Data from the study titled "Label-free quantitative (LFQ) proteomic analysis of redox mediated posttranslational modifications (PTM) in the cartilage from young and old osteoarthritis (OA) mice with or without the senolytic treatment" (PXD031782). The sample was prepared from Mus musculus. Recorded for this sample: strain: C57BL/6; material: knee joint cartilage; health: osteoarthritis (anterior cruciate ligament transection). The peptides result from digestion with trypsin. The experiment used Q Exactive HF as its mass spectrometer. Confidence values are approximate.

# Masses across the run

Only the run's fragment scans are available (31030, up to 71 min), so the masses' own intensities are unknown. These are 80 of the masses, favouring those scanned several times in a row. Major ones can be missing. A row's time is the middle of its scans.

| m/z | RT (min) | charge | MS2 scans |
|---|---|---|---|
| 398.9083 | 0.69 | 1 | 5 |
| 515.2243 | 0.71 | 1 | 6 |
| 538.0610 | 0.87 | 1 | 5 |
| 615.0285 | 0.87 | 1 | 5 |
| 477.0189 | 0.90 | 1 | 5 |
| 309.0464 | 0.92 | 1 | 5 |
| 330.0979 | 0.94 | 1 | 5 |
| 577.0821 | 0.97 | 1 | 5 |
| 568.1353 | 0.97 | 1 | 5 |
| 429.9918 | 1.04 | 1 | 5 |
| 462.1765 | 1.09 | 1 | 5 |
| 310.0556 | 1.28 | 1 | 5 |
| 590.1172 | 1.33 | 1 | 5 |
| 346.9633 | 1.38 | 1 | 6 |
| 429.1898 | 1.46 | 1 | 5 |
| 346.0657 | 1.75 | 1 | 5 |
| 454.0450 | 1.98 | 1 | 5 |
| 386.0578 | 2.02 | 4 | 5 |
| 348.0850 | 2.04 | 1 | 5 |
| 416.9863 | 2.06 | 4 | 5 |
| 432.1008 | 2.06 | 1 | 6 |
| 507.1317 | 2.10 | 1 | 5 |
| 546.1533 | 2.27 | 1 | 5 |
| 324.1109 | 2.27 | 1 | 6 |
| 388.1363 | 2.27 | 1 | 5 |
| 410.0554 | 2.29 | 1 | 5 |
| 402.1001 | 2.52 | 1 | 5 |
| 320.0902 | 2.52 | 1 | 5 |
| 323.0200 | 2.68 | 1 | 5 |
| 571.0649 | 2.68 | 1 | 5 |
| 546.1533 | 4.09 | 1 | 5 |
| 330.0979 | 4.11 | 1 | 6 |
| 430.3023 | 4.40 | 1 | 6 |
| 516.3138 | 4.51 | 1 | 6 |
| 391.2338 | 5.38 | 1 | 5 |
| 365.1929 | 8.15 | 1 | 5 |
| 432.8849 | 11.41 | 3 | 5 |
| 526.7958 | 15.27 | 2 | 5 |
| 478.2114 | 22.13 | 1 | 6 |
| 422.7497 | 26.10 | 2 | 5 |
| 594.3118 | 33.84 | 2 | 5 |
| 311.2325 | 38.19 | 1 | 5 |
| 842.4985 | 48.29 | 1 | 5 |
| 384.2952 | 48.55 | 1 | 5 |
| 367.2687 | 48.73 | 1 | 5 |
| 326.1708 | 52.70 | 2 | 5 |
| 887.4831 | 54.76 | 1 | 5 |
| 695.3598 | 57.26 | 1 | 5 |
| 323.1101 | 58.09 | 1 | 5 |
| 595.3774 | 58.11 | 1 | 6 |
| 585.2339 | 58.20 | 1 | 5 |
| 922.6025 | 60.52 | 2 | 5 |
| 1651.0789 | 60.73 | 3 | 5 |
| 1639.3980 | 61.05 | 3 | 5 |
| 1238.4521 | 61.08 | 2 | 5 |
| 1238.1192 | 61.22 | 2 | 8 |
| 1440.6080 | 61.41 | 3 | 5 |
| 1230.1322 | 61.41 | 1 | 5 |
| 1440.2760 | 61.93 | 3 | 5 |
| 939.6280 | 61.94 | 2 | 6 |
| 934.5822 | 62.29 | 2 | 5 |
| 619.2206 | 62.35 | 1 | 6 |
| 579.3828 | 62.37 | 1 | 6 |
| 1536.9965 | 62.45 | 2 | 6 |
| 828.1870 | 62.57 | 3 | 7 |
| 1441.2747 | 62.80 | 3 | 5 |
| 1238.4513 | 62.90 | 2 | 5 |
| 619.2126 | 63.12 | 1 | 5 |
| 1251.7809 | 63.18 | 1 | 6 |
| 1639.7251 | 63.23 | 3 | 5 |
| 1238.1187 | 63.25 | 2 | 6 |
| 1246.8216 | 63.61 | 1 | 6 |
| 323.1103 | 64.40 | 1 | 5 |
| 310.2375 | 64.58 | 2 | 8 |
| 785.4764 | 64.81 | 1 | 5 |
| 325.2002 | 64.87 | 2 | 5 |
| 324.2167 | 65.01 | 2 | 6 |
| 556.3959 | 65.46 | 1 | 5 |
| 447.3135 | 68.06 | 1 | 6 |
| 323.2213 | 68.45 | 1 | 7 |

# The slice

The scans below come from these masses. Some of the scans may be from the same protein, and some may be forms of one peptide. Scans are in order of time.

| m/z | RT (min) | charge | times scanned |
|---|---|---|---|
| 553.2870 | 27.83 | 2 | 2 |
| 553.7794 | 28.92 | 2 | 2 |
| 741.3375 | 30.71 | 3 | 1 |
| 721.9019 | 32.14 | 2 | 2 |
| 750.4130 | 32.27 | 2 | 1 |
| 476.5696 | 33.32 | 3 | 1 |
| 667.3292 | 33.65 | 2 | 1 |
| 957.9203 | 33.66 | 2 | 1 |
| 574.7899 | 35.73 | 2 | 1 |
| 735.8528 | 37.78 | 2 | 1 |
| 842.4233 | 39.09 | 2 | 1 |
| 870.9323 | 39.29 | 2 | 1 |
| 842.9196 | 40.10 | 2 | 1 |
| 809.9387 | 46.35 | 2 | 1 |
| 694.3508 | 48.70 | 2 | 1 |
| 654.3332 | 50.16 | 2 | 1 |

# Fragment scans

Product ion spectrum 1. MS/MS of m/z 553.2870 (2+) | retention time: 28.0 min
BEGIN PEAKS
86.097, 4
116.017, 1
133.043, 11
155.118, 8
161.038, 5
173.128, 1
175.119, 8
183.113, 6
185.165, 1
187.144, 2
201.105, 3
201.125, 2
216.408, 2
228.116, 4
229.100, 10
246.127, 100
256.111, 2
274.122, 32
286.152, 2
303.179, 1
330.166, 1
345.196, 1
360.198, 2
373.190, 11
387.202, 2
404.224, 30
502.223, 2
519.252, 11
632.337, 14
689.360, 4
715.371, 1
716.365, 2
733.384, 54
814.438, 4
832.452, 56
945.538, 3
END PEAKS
Suggested sequence: C[+57.0215]LVTLDTQR
Est. probability: 99%
Protein: Lactadherin (Mfge8, P21956)
Fragment ions: 86.097 imm L/I; 133.043 a1; 173.128 int VT-CO; 175.119 y1; 183.113 int VT-H2O; 201.125 int VT; 246.127 a2; 256.111 b2-H2O; 274.122 b2; 286.152 y2-NH3; 303.179 y2; 330.166 int TLD; 345.196 a3; 373.190 b3; 387.202 y3-NH3; 404.224 y3; 502.223 y4-NH3; 519.252 y4; 632.337 y5; 715.371 y6-H2O; 733.384 y6; 814.438 y7-H2O; 832.452 y7; 945.538 y8

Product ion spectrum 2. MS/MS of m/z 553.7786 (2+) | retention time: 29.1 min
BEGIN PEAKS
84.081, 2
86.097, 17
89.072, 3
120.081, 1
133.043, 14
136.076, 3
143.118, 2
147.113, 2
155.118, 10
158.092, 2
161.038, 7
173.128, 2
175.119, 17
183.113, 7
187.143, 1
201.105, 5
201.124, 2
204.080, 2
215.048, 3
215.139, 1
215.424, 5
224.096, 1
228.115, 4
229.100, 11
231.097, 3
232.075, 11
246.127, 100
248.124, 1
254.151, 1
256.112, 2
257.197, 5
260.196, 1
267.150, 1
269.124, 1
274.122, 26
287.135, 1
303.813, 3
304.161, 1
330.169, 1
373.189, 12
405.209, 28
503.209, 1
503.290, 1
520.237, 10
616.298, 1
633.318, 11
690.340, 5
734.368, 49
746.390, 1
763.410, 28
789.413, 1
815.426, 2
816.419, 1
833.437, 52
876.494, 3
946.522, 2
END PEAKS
Compared with scan 1, this peptide measures about 0.98 Da heavier. Shared peaks include scan 1's b2, b3 and y1. Moved by the same mass: scan 1's y2 to 304.161, y3 to 405.209, y4 to 520.237, y5 to 633.318, y6 to 734.368.
Suggested sequence: C[+57.0215]LVTLDTQ[+0.9840]R
Est. probability: 99%
Protein: Lactadherin (Mfge8, P21956)
Fragment ions: 86.097 imm L/I; 133.043 a1; 158.092 y1-NH3; 173.128 int VT-CO; 175.119 y1; 183.113 int VT-H2O; 187.143 int TL-CO; 201.124 int VT; 215.139 int TL; 231.097 int TQ[+0.9840]; 246.127 a2; 256.112 b2-H2O; 274.122 b2; 287.135 y2-NH3; 304.161 y2; 330.169 int TLD; 373.189 b3; 405.209 y3; 503.209 y4-NH3; 520.237 y4; 616.298 y5-NH3; 633.318 y5; 734.368 y6; 815.426 y7-H2O; 833.437 y7; 946.522 y8

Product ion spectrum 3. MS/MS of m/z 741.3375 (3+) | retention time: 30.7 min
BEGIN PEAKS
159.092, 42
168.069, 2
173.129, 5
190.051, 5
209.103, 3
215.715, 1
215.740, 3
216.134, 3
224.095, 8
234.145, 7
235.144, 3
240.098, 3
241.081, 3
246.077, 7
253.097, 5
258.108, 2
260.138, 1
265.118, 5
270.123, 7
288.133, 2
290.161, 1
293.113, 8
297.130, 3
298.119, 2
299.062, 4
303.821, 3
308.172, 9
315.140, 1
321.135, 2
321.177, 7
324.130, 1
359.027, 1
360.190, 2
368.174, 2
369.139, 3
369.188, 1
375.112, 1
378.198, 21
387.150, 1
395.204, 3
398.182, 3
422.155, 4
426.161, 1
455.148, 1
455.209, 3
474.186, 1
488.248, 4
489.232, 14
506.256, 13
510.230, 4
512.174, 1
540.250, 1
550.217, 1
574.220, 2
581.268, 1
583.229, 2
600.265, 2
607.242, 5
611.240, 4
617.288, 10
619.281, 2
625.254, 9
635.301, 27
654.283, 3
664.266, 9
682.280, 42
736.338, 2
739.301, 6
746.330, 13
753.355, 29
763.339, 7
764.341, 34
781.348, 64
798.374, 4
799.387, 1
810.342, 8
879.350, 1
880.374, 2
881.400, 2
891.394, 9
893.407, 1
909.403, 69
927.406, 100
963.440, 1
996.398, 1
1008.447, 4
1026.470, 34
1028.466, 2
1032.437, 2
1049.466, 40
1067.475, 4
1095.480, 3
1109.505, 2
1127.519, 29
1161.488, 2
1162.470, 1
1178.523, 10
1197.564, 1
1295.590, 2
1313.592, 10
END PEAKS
Suggested sequence: VAHSDDGVQWTVYEEQGSSK
Est. probability: 99%
Protein: Lactadherin (Mfge8, P21956)
Fragment ions: 159.092 imm W; 209.103 int AH; 216.134 y2-H2O; 234.145 y2; 240.098 int EQ-H2O; 258.108 int EQ; 260.138 int WT-CO; 265.118 int YE-CO; 270.123 int WT-H2O; 288.133 int WT; 290.161 b3-H2O; 293.113 int YE; 308.172 b3; 321.177 y3; 360.190 y4-H2O; 369.139 int EEQ-H2O; 375.112 int SDDG; 378.198 y4; 387.150 int EEQ; 395.204 b4; 422.155 int YEE; 455.209 b9(2+); 488.248 y5-H2O; 489.232 y5-NH3; 506.256 y5; 510.230 b5; 550.217 int YEEQ; 607.242 b6-H2O; 617.288 y6-H2O; 625.254 b6; 635.301 y6; 654.283 a7; 664.266 b7-H2O; 682.280 b7; 746.330 y7-H2O; 753.355 a8; 763.339 b8-H2O; 764.341 y7; 781.348 b8; 891.394 b9-H2O; 909.403 b9; 927.406 y8; 1026.470 y9; 1095.480 b10; 1109.505 y10-H2O; 1127.519 y10; 1178.523 b11-H2O; 1295.590 b12; 1313.592 y11

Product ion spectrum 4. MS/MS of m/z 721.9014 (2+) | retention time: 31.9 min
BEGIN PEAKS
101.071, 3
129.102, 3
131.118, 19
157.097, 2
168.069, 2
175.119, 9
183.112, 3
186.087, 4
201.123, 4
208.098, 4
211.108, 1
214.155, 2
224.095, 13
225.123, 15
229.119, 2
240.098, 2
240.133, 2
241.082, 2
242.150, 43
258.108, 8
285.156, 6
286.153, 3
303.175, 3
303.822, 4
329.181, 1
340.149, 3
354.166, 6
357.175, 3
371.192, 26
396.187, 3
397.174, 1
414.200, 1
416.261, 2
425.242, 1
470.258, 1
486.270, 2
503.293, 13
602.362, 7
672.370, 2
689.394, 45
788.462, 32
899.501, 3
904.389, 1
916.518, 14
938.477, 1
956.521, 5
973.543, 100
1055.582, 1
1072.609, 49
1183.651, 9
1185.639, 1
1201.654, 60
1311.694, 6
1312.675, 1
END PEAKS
Suggested sequence: LQEVGQVSVSLQR
Est. probability: 99%
Protein: Integrin alpha-V (Itgav, P43406)
Fragment ions: 101.071 imm Q; 129.102 int VG-CO; 157.097 int VG; 175.119 y1; 183.112 int SL-H2O; 186.087 int GQ; 201.123 int SL; 211.108 int EV-H2O; 214.155 a2; 225.123 b2-NH3; 229.119 int EV; 240.098 int QE-H2O; 242.150 b2; 258.108 int QE; 285.156 int VGQ; 286.153 y2-NH3; 303.175 y2; 329.181 int SLQ; 354.166 b3-NH3; 357.175 int QEV; 371.192 b3; 414.200 int QEVG; 416.261 y3; 470.258 b4; 486.270 y4-NH3; 503.293 y4; 602.362 y5; 672.370 y6-NH3; 689.394 y6; 788.462 y7; 899.501 y8-NH3; 916.518 y8; 956.521 y9-NH3; 973.543 y9; 1055.582 y10-NH3; 1072.609 y10; 1183.651 y11-H2O; 1201.654 y11; 1311.694 y12-H2O; 1312.675 y12-NH3

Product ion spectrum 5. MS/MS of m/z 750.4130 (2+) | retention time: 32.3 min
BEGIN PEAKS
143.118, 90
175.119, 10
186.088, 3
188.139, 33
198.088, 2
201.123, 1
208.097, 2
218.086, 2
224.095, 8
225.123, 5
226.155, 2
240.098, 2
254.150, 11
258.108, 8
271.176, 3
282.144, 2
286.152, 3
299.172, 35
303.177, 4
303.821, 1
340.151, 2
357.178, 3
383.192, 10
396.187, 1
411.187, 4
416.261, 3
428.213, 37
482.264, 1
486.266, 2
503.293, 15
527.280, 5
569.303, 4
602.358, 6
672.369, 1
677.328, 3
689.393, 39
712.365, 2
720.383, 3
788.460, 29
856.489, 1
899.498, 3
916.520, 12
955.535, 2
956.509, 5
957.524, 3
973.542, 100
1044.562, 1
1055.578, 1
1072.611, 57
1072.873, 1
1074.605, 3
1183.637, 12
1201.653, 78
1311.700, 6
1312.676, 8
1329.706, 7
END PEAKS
Against scan 4, the neutral mass is about 57.02 Da heavier. Shared peaks include scan 4's y4, y5, y6, y7, y8, y9, y10 and y11. Shifted by that mass: that scan's b2 to 299.172, b3 to 428.213, b4 to 527.280.
Suggested sequence: [+57.0215]-LQEVGQVSVSLQR
Est. probability: 85%
Protein: Integrin alpha-V (Itgav, P43406)
Fragment ions: 143.118 a1; 175.119 y1; 186.088 int GQ; 201.123 int SL; 240.098 int QE-H2O; 258.108 int QE; 271.176 a2; 282.144 b2-NH3; 286.152 y2-NH3; 299.172 b2; 303.177 y2; 357.178 int QEV; 411.187 b3-NH3; 416.261 y3; 428.213 b3; 486.266 y4-NH3; 503.293 y4; 527.280 b4; 602.358 y5; 672.369 y6-NH3; 689.393 y6; 712.365 b6; 788.460 y7; 899.498 y8-NH3; 916.520 y8; 955.535 y9-H2O; 956.509 y9-NH3; 973.542 y9; 1055.578 y10-NH3; 1072.611 y10; 1183.637 y11-H2O; 1201.653 y11; 1311.700 y12-H2O; 1312.676 y12-NH3; 1329.706 y12

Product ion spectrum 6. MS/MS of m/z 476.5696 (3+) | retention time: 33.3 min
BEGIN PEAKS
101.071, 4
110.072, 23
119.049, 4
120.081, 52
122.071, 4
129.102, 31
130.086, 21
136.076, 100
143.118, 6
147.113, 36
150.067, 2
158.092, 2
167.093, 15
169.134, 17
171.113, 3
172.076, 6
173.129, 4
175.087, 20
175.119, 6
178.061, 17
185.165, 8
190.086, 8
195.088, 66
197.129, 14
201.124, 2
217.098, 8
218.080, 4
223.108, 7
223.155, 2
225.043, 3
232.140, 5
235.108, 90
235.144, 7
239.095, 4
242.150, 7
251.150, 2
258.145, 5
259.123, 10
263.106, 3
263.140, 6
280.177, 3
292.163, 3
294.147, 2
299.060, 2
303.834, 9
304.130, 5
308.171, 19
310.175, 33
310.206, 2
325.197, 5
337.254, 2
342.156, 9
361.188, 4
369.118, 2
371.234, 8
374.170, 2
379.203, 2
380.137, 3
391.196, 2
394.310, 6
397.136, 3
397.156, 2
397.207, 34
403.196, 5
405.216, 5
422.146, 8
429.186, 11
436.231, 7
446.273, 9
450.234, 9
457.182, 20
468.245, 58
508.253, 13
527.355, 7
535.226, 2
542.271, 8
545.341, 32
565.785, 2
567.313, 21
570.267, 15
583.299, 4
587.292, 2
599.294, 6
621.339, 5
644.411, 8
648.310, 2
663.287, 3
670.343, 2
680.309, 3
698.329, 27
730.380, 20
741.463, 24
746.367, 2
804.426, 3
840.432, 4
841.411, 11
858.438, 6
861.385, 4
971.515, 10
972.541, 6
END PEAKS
Suggested sequence: DFGHIQYVASYK
Est. probability: 99%
Protein: Lactadherin (Mfge8, P21956)
Fragment ions: 101.071 imm Q; 110.072 imm H; 120.081 imm F; 129.102 y1-H2O; 130.086 y1-NH3; 136.076 imm Y; 143.118 int VA-CO; 147.113 y1; 167.093 int GH-CO; 171.113 int VA; 195.088 int GH; 223.155 int HI-CO; 235.108 a2; 235.144 int YV-CO; 242.150 int IQ; 251.150 int HI; 258.145 int VAS; 263.106 b2; 263.140 int YV; 308.171 int GHI; 310.175 y2; 342.156 int FGH; 379.203 y3-H2O; 391.196 int QYV; 397.207 y3; 405.216 int IQY; 429.186 a4; 436.231 int GHIQ; 450.234 y4-H2O; 457.182 b4; 468.245 y4; 542.271 a5; 567.313 y5; 570.267 b5; 583.299 y10(2+); 680.309 b6-H2O; 698.329 b6; 730.380 y6; 840.432 y7-H2O; 841.411 y7-NH3; 858.438 y7; 861.385 b7; 971.515 y8

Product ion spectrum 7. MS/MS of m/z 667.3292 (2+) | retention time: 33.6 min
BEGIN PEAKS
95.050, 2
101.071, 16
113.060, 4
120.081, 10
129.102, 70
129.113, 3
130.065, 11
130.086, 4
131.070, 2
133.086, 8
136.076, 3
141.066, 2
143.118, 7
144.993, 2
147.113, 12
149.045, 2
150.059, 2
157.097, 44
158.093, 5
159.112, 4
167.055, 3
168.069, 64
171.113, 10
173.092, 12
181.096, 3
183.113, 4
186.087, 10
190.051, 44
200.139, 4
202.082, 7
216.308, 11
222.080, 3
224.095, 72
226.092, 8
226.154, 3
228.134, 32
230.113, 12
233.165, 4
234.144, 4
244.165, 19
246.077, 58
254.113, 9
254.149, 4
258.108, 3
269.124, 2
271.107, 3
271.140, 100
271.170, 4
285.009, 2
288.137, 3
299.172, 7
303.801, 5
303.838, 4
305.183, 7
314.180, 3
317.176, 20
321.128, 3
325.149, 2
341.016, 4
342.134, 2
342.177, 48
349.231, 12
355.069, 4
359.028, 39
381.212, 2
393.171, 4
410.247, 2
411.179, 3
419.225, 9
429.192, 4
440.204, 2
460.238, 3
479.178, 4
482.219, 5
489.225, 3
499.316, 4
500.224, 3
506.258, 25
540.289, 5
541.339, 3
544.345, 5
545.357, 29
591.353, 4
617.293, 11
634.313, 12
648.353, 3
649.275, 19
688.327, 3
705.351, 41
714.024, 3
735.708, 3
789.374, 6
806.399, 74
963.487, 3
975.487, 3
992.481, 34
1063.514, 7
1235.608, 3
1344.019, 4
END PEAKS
Suggested sequence: [+43.0058]-INAWTAQSNSAK
Est. probability: 90%
Protein: Lactadherin (Mfge8, P21956)
Fragment ions: 101.071 imm Q; 129.102 a1; 130.086 y1-NH3; 147.113 y1; 157.097 b1; 158.093 int NA-CO; 173.092 int TA; 186.087 int NA; 200.139 y2-H2O; 202.082 int SN; 254.113 b2-NH3; 271.140 b2; 288.137 int WT; 305.183 y3; 314.180 a3; 325.149 b3-NH3; 342.177 b3; 419.225 y4; 489.225 y5-NH3; 506.258 y5; 617.293 y6-NH3; 634.313 y6; 688.327 y7-NH3; 705.351 y7; 789.374 y8-NH3; 806.399 y8; 992.481 y9; 1063.514 y10

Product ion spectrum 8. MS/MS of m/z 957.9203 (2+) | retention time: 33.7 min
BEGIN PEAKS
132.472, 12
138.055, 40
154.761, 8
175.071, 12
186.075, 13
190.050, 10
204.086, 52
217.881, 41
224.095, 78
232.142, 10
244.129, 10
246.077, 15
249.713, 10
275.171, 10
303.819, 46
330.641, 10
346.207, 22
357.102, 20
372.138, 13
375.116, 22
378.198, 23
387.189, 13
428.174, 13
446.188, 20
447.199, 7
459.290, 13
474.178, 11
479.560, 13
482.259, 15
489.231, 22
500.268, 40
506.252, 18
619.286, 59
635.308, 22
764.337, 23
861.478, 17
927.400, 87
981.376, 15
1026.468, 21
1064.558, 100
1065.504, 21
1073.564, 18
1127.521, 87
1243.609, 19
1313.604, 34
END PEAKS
Relative to scan 3, the neutral mass is about 307.16 Da lighter. Recurring here: that scan's y4, y5, y6, y7, y8, y9, y10 and y11. Shifted by that mass: scan 3's b7 to 375.116 (b4 here), b8 to 474.178 (b5 here).
Suggested sequence: SDDGVQWTVYEEQGSSK
Est. probability: 99%
Protein: Lactadherin (Mfge8, P21956)
Fragment ions: 175.071 a2; 357.102 b4-H2O; 375.116 b4; 378.198 y4; 446.188 a5; 474.178 b5; 489.231 y5-NH3; 506.252 y5; 635.308 y6; 764.337 y7; 927.400 y8; 1026.468 y9; 1127.521 y10; 1313.604 y11

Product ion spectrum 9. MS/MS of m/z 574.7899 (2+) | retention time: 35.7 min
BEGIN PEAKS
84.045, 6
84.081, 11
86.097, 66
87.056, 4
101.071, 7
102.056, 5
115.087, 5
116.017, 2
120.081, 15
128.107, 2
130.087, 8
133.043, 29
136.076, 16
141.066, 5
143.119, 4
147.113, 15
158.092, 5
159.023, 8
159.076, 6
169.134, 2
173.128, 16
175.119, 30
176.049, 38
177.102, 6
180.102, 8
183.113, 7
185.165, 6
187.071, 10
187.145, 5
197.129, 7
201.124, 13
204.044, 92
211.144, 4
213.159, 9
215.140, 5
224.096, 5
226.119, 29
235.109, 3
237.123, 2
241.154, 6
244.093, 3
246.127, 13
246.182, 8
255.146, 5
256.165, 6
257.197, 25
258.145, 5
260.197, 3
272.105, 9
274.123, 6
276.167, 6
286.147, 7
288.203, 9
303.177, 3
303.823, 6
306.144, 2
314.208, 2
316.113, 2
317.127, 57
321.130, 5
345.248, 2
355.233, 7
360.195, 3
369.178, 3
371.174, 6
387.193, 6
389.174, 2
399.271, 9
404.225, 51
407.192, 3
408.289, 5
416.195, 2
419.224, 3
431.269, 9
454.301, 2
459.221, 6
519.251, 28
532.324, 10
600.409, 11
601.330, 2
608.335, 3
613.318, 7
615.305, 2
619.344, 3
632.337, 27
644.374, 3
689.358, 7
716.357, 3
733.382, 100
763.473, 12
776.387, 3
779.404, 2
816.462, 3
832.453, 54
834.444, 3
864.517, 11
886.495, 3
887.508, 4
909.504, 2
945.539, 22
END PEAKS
Relative to scan 1, this peptide measures about 43.01 Da heavier. The peaks in common include that scan's y1, y2, y3, y4, y5, y6, y7 and y8. Shifted by that mass: that scan's b2 to 317.127, b3 to 416.195.
Suggested sequence: [+43.0058]-C[+57.0215]LVTLDTQR
Est. probability: 90%
Protein: Lactadherin (Mfge8, P21956)
Fragment ions: 84.045 imm Q-NH3; 86.097 imm L/I; 101.071 imm Q; 133.043 imm C(cam); 158.092 y1-NH3; 173.128 int VT-CO; 175.119 y1; 176.049 a1; 183.113 int VT-H2O; 185.165 int LV-CO; 187.145 int TL-CO; 197.129 int TL-H2O; 201.124 int VT; 204.044 b1; 213.159 int LV; 215.140 int TL; 303.177 y2; 314.208 int LVT; 317.127 b2; 404.225 y3; 416.195 b3; 519.251 y4; 615.305 y5-NH3; 632.337 y5; 716.357 y6-NH3; 733.382 y6; 832.453 y7; 945.539 y8

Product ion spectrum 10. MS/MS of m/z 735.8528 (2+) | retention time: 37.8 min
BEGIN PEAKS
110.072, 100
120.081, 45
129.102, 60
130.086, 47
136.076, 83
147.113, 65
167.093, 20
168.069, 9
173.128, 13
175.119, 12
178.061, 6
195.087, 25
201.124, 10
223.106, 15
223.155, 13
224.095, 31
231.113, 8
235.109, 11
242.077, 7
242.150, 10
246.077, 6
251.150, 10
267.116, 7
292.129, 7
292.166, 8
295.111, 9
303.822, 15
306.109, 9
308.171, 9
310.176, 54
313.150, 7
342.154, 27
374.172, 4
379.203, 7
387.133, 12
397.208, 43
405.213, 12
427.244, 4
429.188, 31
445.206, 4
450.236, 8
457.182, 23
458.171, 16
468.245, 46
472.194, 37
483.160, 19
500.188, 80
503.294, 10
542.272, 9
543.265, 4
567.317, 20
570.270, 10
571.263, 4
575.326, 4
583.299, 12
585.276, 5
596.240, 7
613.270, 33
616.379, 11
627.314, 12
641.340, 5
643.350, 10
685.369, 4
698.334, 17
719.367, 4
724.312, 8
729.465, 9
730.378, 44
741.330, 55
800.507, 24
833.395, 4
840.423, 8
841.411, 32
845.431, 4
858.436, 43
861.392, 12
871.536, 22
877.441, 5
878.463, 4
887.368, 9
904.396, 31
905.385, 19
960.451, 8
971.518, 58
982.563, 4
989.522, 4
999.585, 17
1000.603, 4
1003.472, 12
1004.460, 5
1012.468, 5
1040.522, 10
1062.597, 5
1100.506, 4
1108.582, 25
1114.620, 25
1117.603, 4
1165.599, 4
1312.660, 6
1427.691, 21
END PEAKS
Against scan 6, this peptide measures about 43.00 Da heavier. Shared peaks include that scan's y2, y3, y4, y5, y6, y7, y8 and y10(2+). Moved by the same mass: scan 6's b2 to 306.109, b4 to 500.188, b5 to 613.270, b6 to 741.330, b7 to 904.396.
Suggested sequence: [+43.0058]-DFGHIQYVASYK
Est. probability: 85%
Protein: Lactadherin (Mfge8, P21956)
Fragment ions: 110.072 imm H; 120.081 imm F; 129.102 y1-H2O; 130.086 y1-NH3; 136.076 imm Y; 147.113 y1; 167.093 int GH-CO; 195.087 int GH; 223.155 int HI-CO; 242.150 int IQ; 251.150 int HI; 292.129 int QY; 292.166 y2-H2O; 306.109 b2; 308.171 int GHI; 310.176 y2; 342.154 int FGH; 379.203 y3-H2O; 397.208 y3; 405.213 int IQY; 450.236 y4-H2O; 468.245 y4; 472.194 a4; 500.188 b4; 542.272 int HIQY; 567.317 y5; 583.299 y10(2+); 585.276 a5; 613.270 b5; 724.312 b6-NH3; 730.378 y6; 741.330 b6; 840.423 y7-H2O; 841.411 y7-NH3; 858.436 y7; 887.368 b7-NH3; 904.396 b7; 971.518 y8; 1003.472 b8; 1108.582 y9; 1165.599 y10; 1312.660 y11

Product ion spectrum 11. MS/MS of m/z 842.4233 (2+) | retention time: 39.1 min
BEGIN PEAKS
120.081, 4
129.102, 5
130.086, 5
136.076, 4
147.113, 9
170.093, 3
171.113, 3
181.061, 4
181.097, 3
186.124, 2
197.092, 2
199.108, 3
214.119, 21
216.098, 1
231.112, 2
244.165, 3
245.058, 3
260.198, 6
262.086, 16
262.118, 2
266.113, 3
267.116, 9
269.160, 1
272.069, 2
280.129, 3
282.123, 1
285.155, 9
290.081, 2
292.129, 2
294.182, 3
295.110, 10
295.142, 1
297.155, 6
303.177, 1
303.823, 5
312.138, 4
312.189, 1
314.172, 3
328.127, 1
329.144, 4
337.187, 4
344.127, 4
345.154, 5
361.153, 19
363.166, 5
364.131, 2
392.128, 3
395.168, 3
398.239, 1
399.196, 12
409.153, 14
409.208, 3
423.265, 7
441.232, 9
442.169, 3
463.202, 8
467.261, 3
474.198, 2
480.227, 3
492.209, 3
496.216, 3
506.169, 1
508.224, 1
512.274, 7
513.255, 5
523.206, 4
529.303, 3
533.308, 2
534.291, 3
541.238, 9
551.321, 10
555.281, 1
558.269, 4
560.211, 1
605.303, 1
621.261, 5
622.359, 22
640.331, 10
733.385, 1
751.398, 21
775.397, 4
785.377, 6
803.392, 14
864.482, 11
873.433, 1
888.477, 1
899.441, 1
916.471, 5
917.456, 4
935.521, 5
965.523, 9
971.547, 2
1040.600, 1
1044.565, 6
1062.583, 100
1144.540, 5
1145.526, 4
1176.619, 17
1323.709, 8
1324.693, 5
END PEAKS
Suggested sequence: VNM[+15.9949]FNPTLEAQYIK
Est. probability: 99%
Protein: Lactadherin (Mfge8, P21956)
Fragment ions: 120.081 imm F; 129.102 y1-H2O; 130.086 y1-NH3; 136.076 imm Y; 147.113 y1; 171.113 int PT-CO; 181.097 int PT-H2O; 186.124 a2; 197.092 b2-NH3; 199.108 int PT; 214.119 b2; 260.198 y2; 262.086 int NM[+15.9949]; 262.118 int FN; 267.116 int M[+15.9949]F-CO; 292.129 int QY; 294.182 int PTL-H2O; 295.110 int M[+15.9949]F; 297.155 b3-CH4SO; 312.189 int PTL; 314.172 int LEA; 329.144 int EAQ; 344.127 b3-NH3; 361.153 b3; 363.166 int AQY; 409.153 int NM[+15.9949]F; 423.265 y3; 441.232 int PTLE; 480.227 a4; 492.209 int EAQY; 508.224 b4; 512.274 int PTLEA; 533.308 y4-H2O; 534.291 y4-NH3; 551.321 y4; 558.269 b5-CH4SO; 622.359 y5; 640.331 int PTLEAQ; 733.385 y6-H2O; 751.398 y6; 864.482 y7; 965.523 y8; 1044.565 y9-H2O; 1062.583 y9; 1176.619 y10; 1323.709 y11

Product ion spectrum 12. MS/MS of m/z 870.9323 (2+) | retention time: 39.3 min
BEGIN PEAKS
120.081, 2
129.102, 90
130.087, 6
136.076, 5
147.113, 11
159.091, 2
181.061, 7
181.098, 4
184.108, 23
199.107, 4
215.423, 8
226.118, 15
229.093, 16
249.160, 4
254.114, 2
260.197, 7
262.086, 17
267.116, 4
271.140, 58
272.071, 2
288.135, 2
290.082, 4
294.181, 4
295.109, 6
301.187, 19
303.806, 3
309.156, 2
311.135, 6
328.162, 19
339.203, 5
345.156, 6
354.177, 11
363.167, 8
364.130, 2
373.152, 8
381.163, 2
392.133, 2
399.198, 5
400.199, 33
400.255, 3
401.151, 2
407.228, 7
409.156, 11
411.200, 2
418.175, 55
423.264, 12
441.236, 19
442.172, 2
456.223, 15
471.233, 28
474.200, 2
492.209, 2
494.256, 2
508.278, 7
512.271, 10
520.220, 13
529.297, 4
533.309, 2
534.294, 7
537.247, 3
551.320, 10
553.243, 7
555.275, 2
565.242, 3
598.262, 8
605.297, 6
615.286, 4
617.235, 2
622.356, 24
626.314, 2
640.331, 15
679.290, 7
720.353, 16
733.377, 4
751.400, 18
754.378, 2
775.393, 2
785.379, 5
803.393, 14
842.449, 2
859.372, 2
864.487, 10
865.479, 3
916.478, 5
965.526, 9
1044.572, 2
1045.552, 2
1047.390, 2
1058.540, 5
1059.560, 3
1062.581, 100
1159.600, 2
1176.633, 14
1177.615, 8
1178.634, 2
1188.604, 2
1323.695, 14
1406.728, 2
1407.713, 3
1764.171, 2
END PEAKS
Relative to scan 11, the neutral mass is about 57.02 Da heavier. The peaks in common include scan 11's y4, y5, y6, y7, y8, y9, y10 and y11. Moved by the same mass: that scan's b2 to 271.140, b3 to 418.175, b4 to 565.242.
Suggested sequence: [+57.0215]-VNM[+15.9949]FNPTLEAQYIK
Est. probability: 70%
Protein: Lactadherin (Mfge8, P21956), if the peptide is right
Fragment ions: 120.081 imm F; 129.102 a1; 130.087 y1-NH3; 136.076 imm Y; 147.113 y1; 181.098 int PT-H2O; 199.107 int PT; 254.114 b2-NH3; 260.197 y2; 262.086 int NM[+15.9949]; 267.116 int M[+15.9949]F-CO; 271.140 b2; 295.109 int M[+15.9949]F; 354.177 b3-CH4SO; 363.167 int AQY; 401.151 b3-NH3; 409.156 int NM[+15.9949]F; 418.175 b3; 423.264 y3; 441.236 int PTLE; 492.209 int EAQY; 512.271 int PTLEA; 533.309 y4-H2O; 534.294 y4-NH3; 537.247 a4; 551.320 y4; 565.242 b4; 615.286 b5-CH4SO; 622.356 y5; 640.331 int PTLEAQ; 679.290 b5; 751.400 y6; 859.372 b7-H2O; 864.487 y7; 965.526 y8; 1044.572 y9-H2O; 1045.552 y9-NH3; 1062.581 y9; 1159.600 y10-NH3; 1176.633 y10; 1323.695 y11; 1406.728 y12-CH4SO

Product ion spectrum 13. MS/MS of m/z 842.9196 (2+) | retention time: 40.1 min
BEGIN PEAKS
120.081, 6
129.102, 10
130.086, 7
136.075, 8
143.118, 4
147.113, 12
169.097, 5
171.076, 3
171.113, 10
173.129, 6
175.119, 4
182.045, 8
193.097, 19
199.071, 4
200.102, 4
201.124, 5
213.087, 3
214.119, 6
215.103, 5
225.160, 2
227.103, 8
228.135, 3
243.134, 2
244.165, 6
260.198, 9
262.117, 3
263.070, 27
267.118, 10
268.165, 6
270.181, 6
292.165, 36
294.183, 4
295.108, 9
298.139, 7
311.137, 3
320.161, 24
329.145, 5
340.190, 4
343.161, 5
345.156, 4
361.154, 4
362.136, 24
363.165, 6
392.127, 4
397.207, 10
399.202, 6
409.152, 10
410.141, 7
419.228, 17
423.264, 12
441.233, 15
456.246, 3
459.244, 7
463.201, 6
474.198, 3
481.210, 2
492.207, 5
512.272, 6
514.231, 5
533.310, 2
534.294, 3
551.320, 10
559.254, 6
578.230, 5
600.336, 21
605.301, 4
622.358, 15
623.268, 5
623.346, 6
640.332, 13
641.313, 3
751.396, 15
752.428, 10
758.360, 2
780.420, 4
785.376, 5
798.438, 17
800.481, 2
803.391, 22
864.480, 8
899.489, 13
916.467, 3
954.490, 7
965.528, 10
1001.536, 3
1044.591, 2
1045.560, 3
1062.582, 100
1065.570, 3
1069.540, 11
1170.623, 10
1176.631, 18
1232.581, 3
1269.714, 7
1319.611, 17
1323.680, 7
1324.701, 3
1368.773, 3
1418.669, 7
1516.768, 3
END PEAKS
Compared with scan 11, the neutral mass is about 0.99 Da heavier. Recurring here: that scan's y4, y5, y6, y7, y8, y9, y10 and y11. Shifted by that mass: that scan's b3 to 362.136.
Suggested sequence: VN[+0.9840]M[+15.9949]FNPTLEAQYIK
Est. probability: 85%
Could also be: VNM[+15.9949]FNPTLEAQYIK at M+1 (confidence 10%)
Deamidation and a 13C precursor both add about 1 Da.
Protein: Lactadherin (Mfge8, P21956)
Fragment ions, assuming the first: 120.081 imm F; 129.102 y1-H2O; 130.086 y1-NH3; 136.075 imm Y; 147.113 y1; 215.103 b2; 260.198 y2; 298.139 b3-CH4SO; 311.137 int EAQ-H2O; 329.145 int EAQ; 362.136 b3; 363.165 int AQY; 409.152 int M[+15.9949]FN; 410.141 int N[+0.9840]M[+15.9949]F; 423.264 y3; 441.233 int PTLE; 492.207 int EAQY; 512.272 int PTLEA; 533.310 y4-H2O; 534.294 y4-NH3; 551.320 y4; 559.254 b5-CH4SO; 622.358 y5; 640.332 int PTLEAQ; 751.396 y6; 864.480 y7; 965.528 y8; 1044.591 y9-H2O; 1045.560 y9-NH3; 1062.582 y9; 1176.631 y10; 1323.680 y11

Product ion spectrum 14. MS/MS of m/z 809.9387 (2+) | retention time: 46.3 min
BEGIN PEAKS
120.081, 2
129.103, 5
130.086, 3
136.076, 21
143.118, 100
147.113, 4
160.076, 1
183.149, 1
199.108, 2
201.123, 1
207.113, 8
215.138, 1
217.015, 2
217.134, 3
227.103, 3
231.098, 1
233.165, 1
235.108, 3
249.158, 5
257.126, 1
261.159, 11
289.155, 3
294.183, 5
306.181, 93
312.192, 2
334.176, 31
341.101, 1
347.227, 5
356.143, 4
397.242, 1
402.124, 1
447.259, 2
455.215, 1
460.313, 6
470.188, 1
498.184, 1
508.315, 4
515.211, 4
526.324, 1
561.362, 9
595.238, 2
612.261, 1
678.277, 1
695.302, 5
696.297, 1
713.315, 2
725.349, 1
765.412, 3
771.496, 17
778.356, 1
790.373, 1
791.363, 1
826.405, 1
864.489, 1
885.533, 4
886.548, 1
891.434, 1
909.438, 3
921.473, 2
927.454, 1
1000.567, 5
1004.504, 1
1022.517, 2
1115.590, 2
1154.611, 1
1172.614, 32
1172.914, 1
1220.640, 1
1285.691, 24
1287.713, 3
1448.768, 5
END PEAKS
Suggested sequence: [+57.0215]-IYIGDDNPLTLTVK
Est. probability: 85%
Protein: Integrin alpha-V (Itgav, P43406)
Fragment ions: 129.103 y1-H2O; 130.086 y1-NH3; 136.076 imm Y; 143.118 a1; 147.113 y1; 201.123 int TV; 215.138 int LT; 294.183 int PLT-H2O; 306.181 a2; 312.192 int PLT; 334.176 b2; 347.227 y3; 402.124 int GDDN; 447.259 b3; 460.313 y4; 526.324 int PLTLT; 561.362 y5; 771.496 y7; 885.533 y8; 1000.567 y9; 1115.590 y10; 1154.611 y11-H2O; 1172.614 y11; 1285.691 y12; 1448.768 y13

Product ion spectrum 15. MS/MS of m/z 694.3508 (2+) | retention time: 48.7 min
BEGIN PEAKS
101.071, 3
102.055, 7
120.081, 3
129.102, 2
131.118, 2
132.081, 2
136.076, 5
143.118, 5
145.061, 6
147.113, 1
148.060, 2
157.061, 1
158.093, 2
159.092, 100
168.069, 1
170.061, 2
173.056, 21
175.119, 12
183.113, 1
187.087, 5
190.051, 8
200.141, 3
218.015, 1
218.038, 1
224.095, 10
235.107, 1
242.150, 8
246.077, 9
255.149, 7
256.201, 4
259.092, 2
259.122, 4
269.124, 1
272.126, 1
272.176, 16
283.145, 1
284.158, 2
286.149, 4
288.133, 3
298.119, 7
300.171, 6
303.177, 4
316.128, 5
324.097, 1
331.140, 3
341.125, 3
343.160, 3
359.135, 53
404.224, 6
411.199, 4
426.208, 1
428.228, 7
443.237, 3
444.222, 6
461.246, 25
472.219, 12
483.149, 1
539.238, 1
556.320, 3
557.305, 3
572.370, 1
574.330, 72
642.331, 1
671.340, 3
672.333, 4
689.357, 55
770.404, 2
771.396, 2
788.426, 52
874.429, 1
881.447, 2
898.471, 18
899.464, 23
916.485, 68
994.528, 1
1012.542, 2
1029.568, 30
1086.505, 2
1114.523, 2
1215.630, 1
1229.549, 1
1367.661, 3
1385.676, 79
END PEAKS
Suggested sequence: [+43.0058]-EWLQVDLGTQR
Est. probability: 90%
Protein: Lactadherin (Mfge8, P21956)
Fragment ions: 101.071 imm Q; 102.055 imm E; 145.061 a1; 158.093 y1-NH3; 159.092 imm W; 173.056 b1; 175.119 y1; 242.150 int LQ; 272.176 int WL-CO; 286.149 y2-NH3; 300.171 int WL; 303.177 y2; 331.140 a2; 341.125 b2-H2O; 343.160 int QVD; 359.135 b2; 404.224 y3; 428.228 int WLQ; 443.237 y4-H2O; 444.222 a3; 461.246 y4; 472.219 b3; 556.320 y5-H2O; 557.305 y5-NH3; 574.330 y5; 671.340 y6-H2O; 672.333 y6-NH3; 689.357 y6; 771.396 y7-NH3; 788.426 y7; 898.471 y8-H2O; 899.464 y8-NH3; 916.485 y8; 1012.542 y9-NH3; 1029.568 y9

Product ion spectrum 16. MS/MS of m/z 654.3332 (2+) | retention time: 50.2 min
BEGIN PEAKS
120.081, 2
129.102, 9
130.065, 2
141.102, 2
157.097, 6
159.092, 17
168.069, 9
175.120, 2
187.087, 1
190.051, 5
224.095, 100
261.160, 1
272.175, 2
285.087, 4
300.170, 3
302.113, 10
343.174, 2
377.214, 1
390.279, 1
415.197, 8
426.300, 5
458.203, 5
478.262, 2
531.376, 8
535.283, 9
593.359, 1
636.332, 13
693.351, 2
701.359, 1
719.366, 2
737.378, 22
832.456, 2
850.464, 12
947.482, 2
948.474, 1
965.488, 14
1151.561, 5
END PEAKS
Suggested sequence: [+43.0058]-LWDLTTGTTTR
Est. probability: 85%
Protein: Small ribosomal subunit protein RACK1 (Rack1, P68040)
Fragment ions: 129.102 a1; 157.097 b1; 159.092 imm W; 175.120 y1; 302.113 int WD; 343.174 b2; 377.214 y3; 415.197 int WDL; 458.203 b3; 478.262 y4; 535.283 y5; 636.332 y6; 719.366 y7-H2O; 737.378 y7; 832.456 y8-H2O; 850.464 y8; 947.482 y9-H2O; 965.488 y9; 1151.561 y10

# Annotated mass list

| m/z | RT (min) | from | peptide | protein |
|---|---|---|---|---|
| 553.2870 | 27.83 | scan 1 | C[+57.0215]LVTLDTQR | Mfge8 |
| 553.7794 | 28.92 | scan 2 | C[+57.0215]LVTLDTQ[+0.9840]R | Mfge8 |
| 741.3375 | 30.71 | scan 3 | VAHSDDGVQWTVYEEQGSSK | Mfge8 |
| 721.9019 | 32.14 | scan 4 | LQEVGQVSVSLQR | Itgav |
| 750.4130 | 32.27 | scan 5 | [+57.0215]-LQEVGQVSVSLQR | Itgav |
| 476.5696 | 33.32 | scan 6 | DFGHIQYVASYK | Mfge8 |
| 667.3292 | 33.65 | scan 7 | [+43.0058]-INAWTAQSNSAK | Mfge8 |
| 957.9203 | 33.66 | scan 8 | SDDGVQWTVYEEQGSSK | Mfge8 |
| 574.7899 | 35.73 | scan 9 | [+43.0058]-C[+57.0215]LVTLDTQR | Mfge8 |
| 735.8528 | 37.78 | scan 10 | [+43.0058]-DFGHIQYVASYK | Mfge8 |
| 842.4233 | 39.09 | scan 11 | VNM[+15.9949]FNPTLEAQYIK | Mfge8 |
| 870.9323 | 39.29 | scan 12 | [+57.0215]-VNM[+15.9949]FNPTLEAQYIK (uncertain) | Mfge8, if the peptide is right |
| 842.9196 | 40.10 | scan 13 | VN[+0.9840]M[+15.9949]FNPTLEAQYIK | Mfge8 |
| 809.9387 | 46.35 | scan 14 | [+57.0215]-IYIGDDNPLTLTVK | Itgav |
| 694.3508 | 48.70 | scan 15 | [+43.0058]-EWLQVDLGTQR | Mfge8 |
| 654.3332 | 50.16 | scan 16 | [+43.0058]-LWDLTTGTTTR | Rack1 |

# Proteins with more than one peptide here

- Scans 1, 2, 3, 6, 7, 8, 9, 10, 11, 13 and 15: 7 peptides of Lactadherin (Mfge8, P21956). These scans cover residues 79-87, 271-284, 353-375 and 387-418 of its 463 residues. Scan 12 may belong here too.
- Scans 4, 5 and 14: 2 peptides of Integrin alpha-V (Itgav, P43406). These scans cover residues 339-351 and 647-660 of its 1044 residues.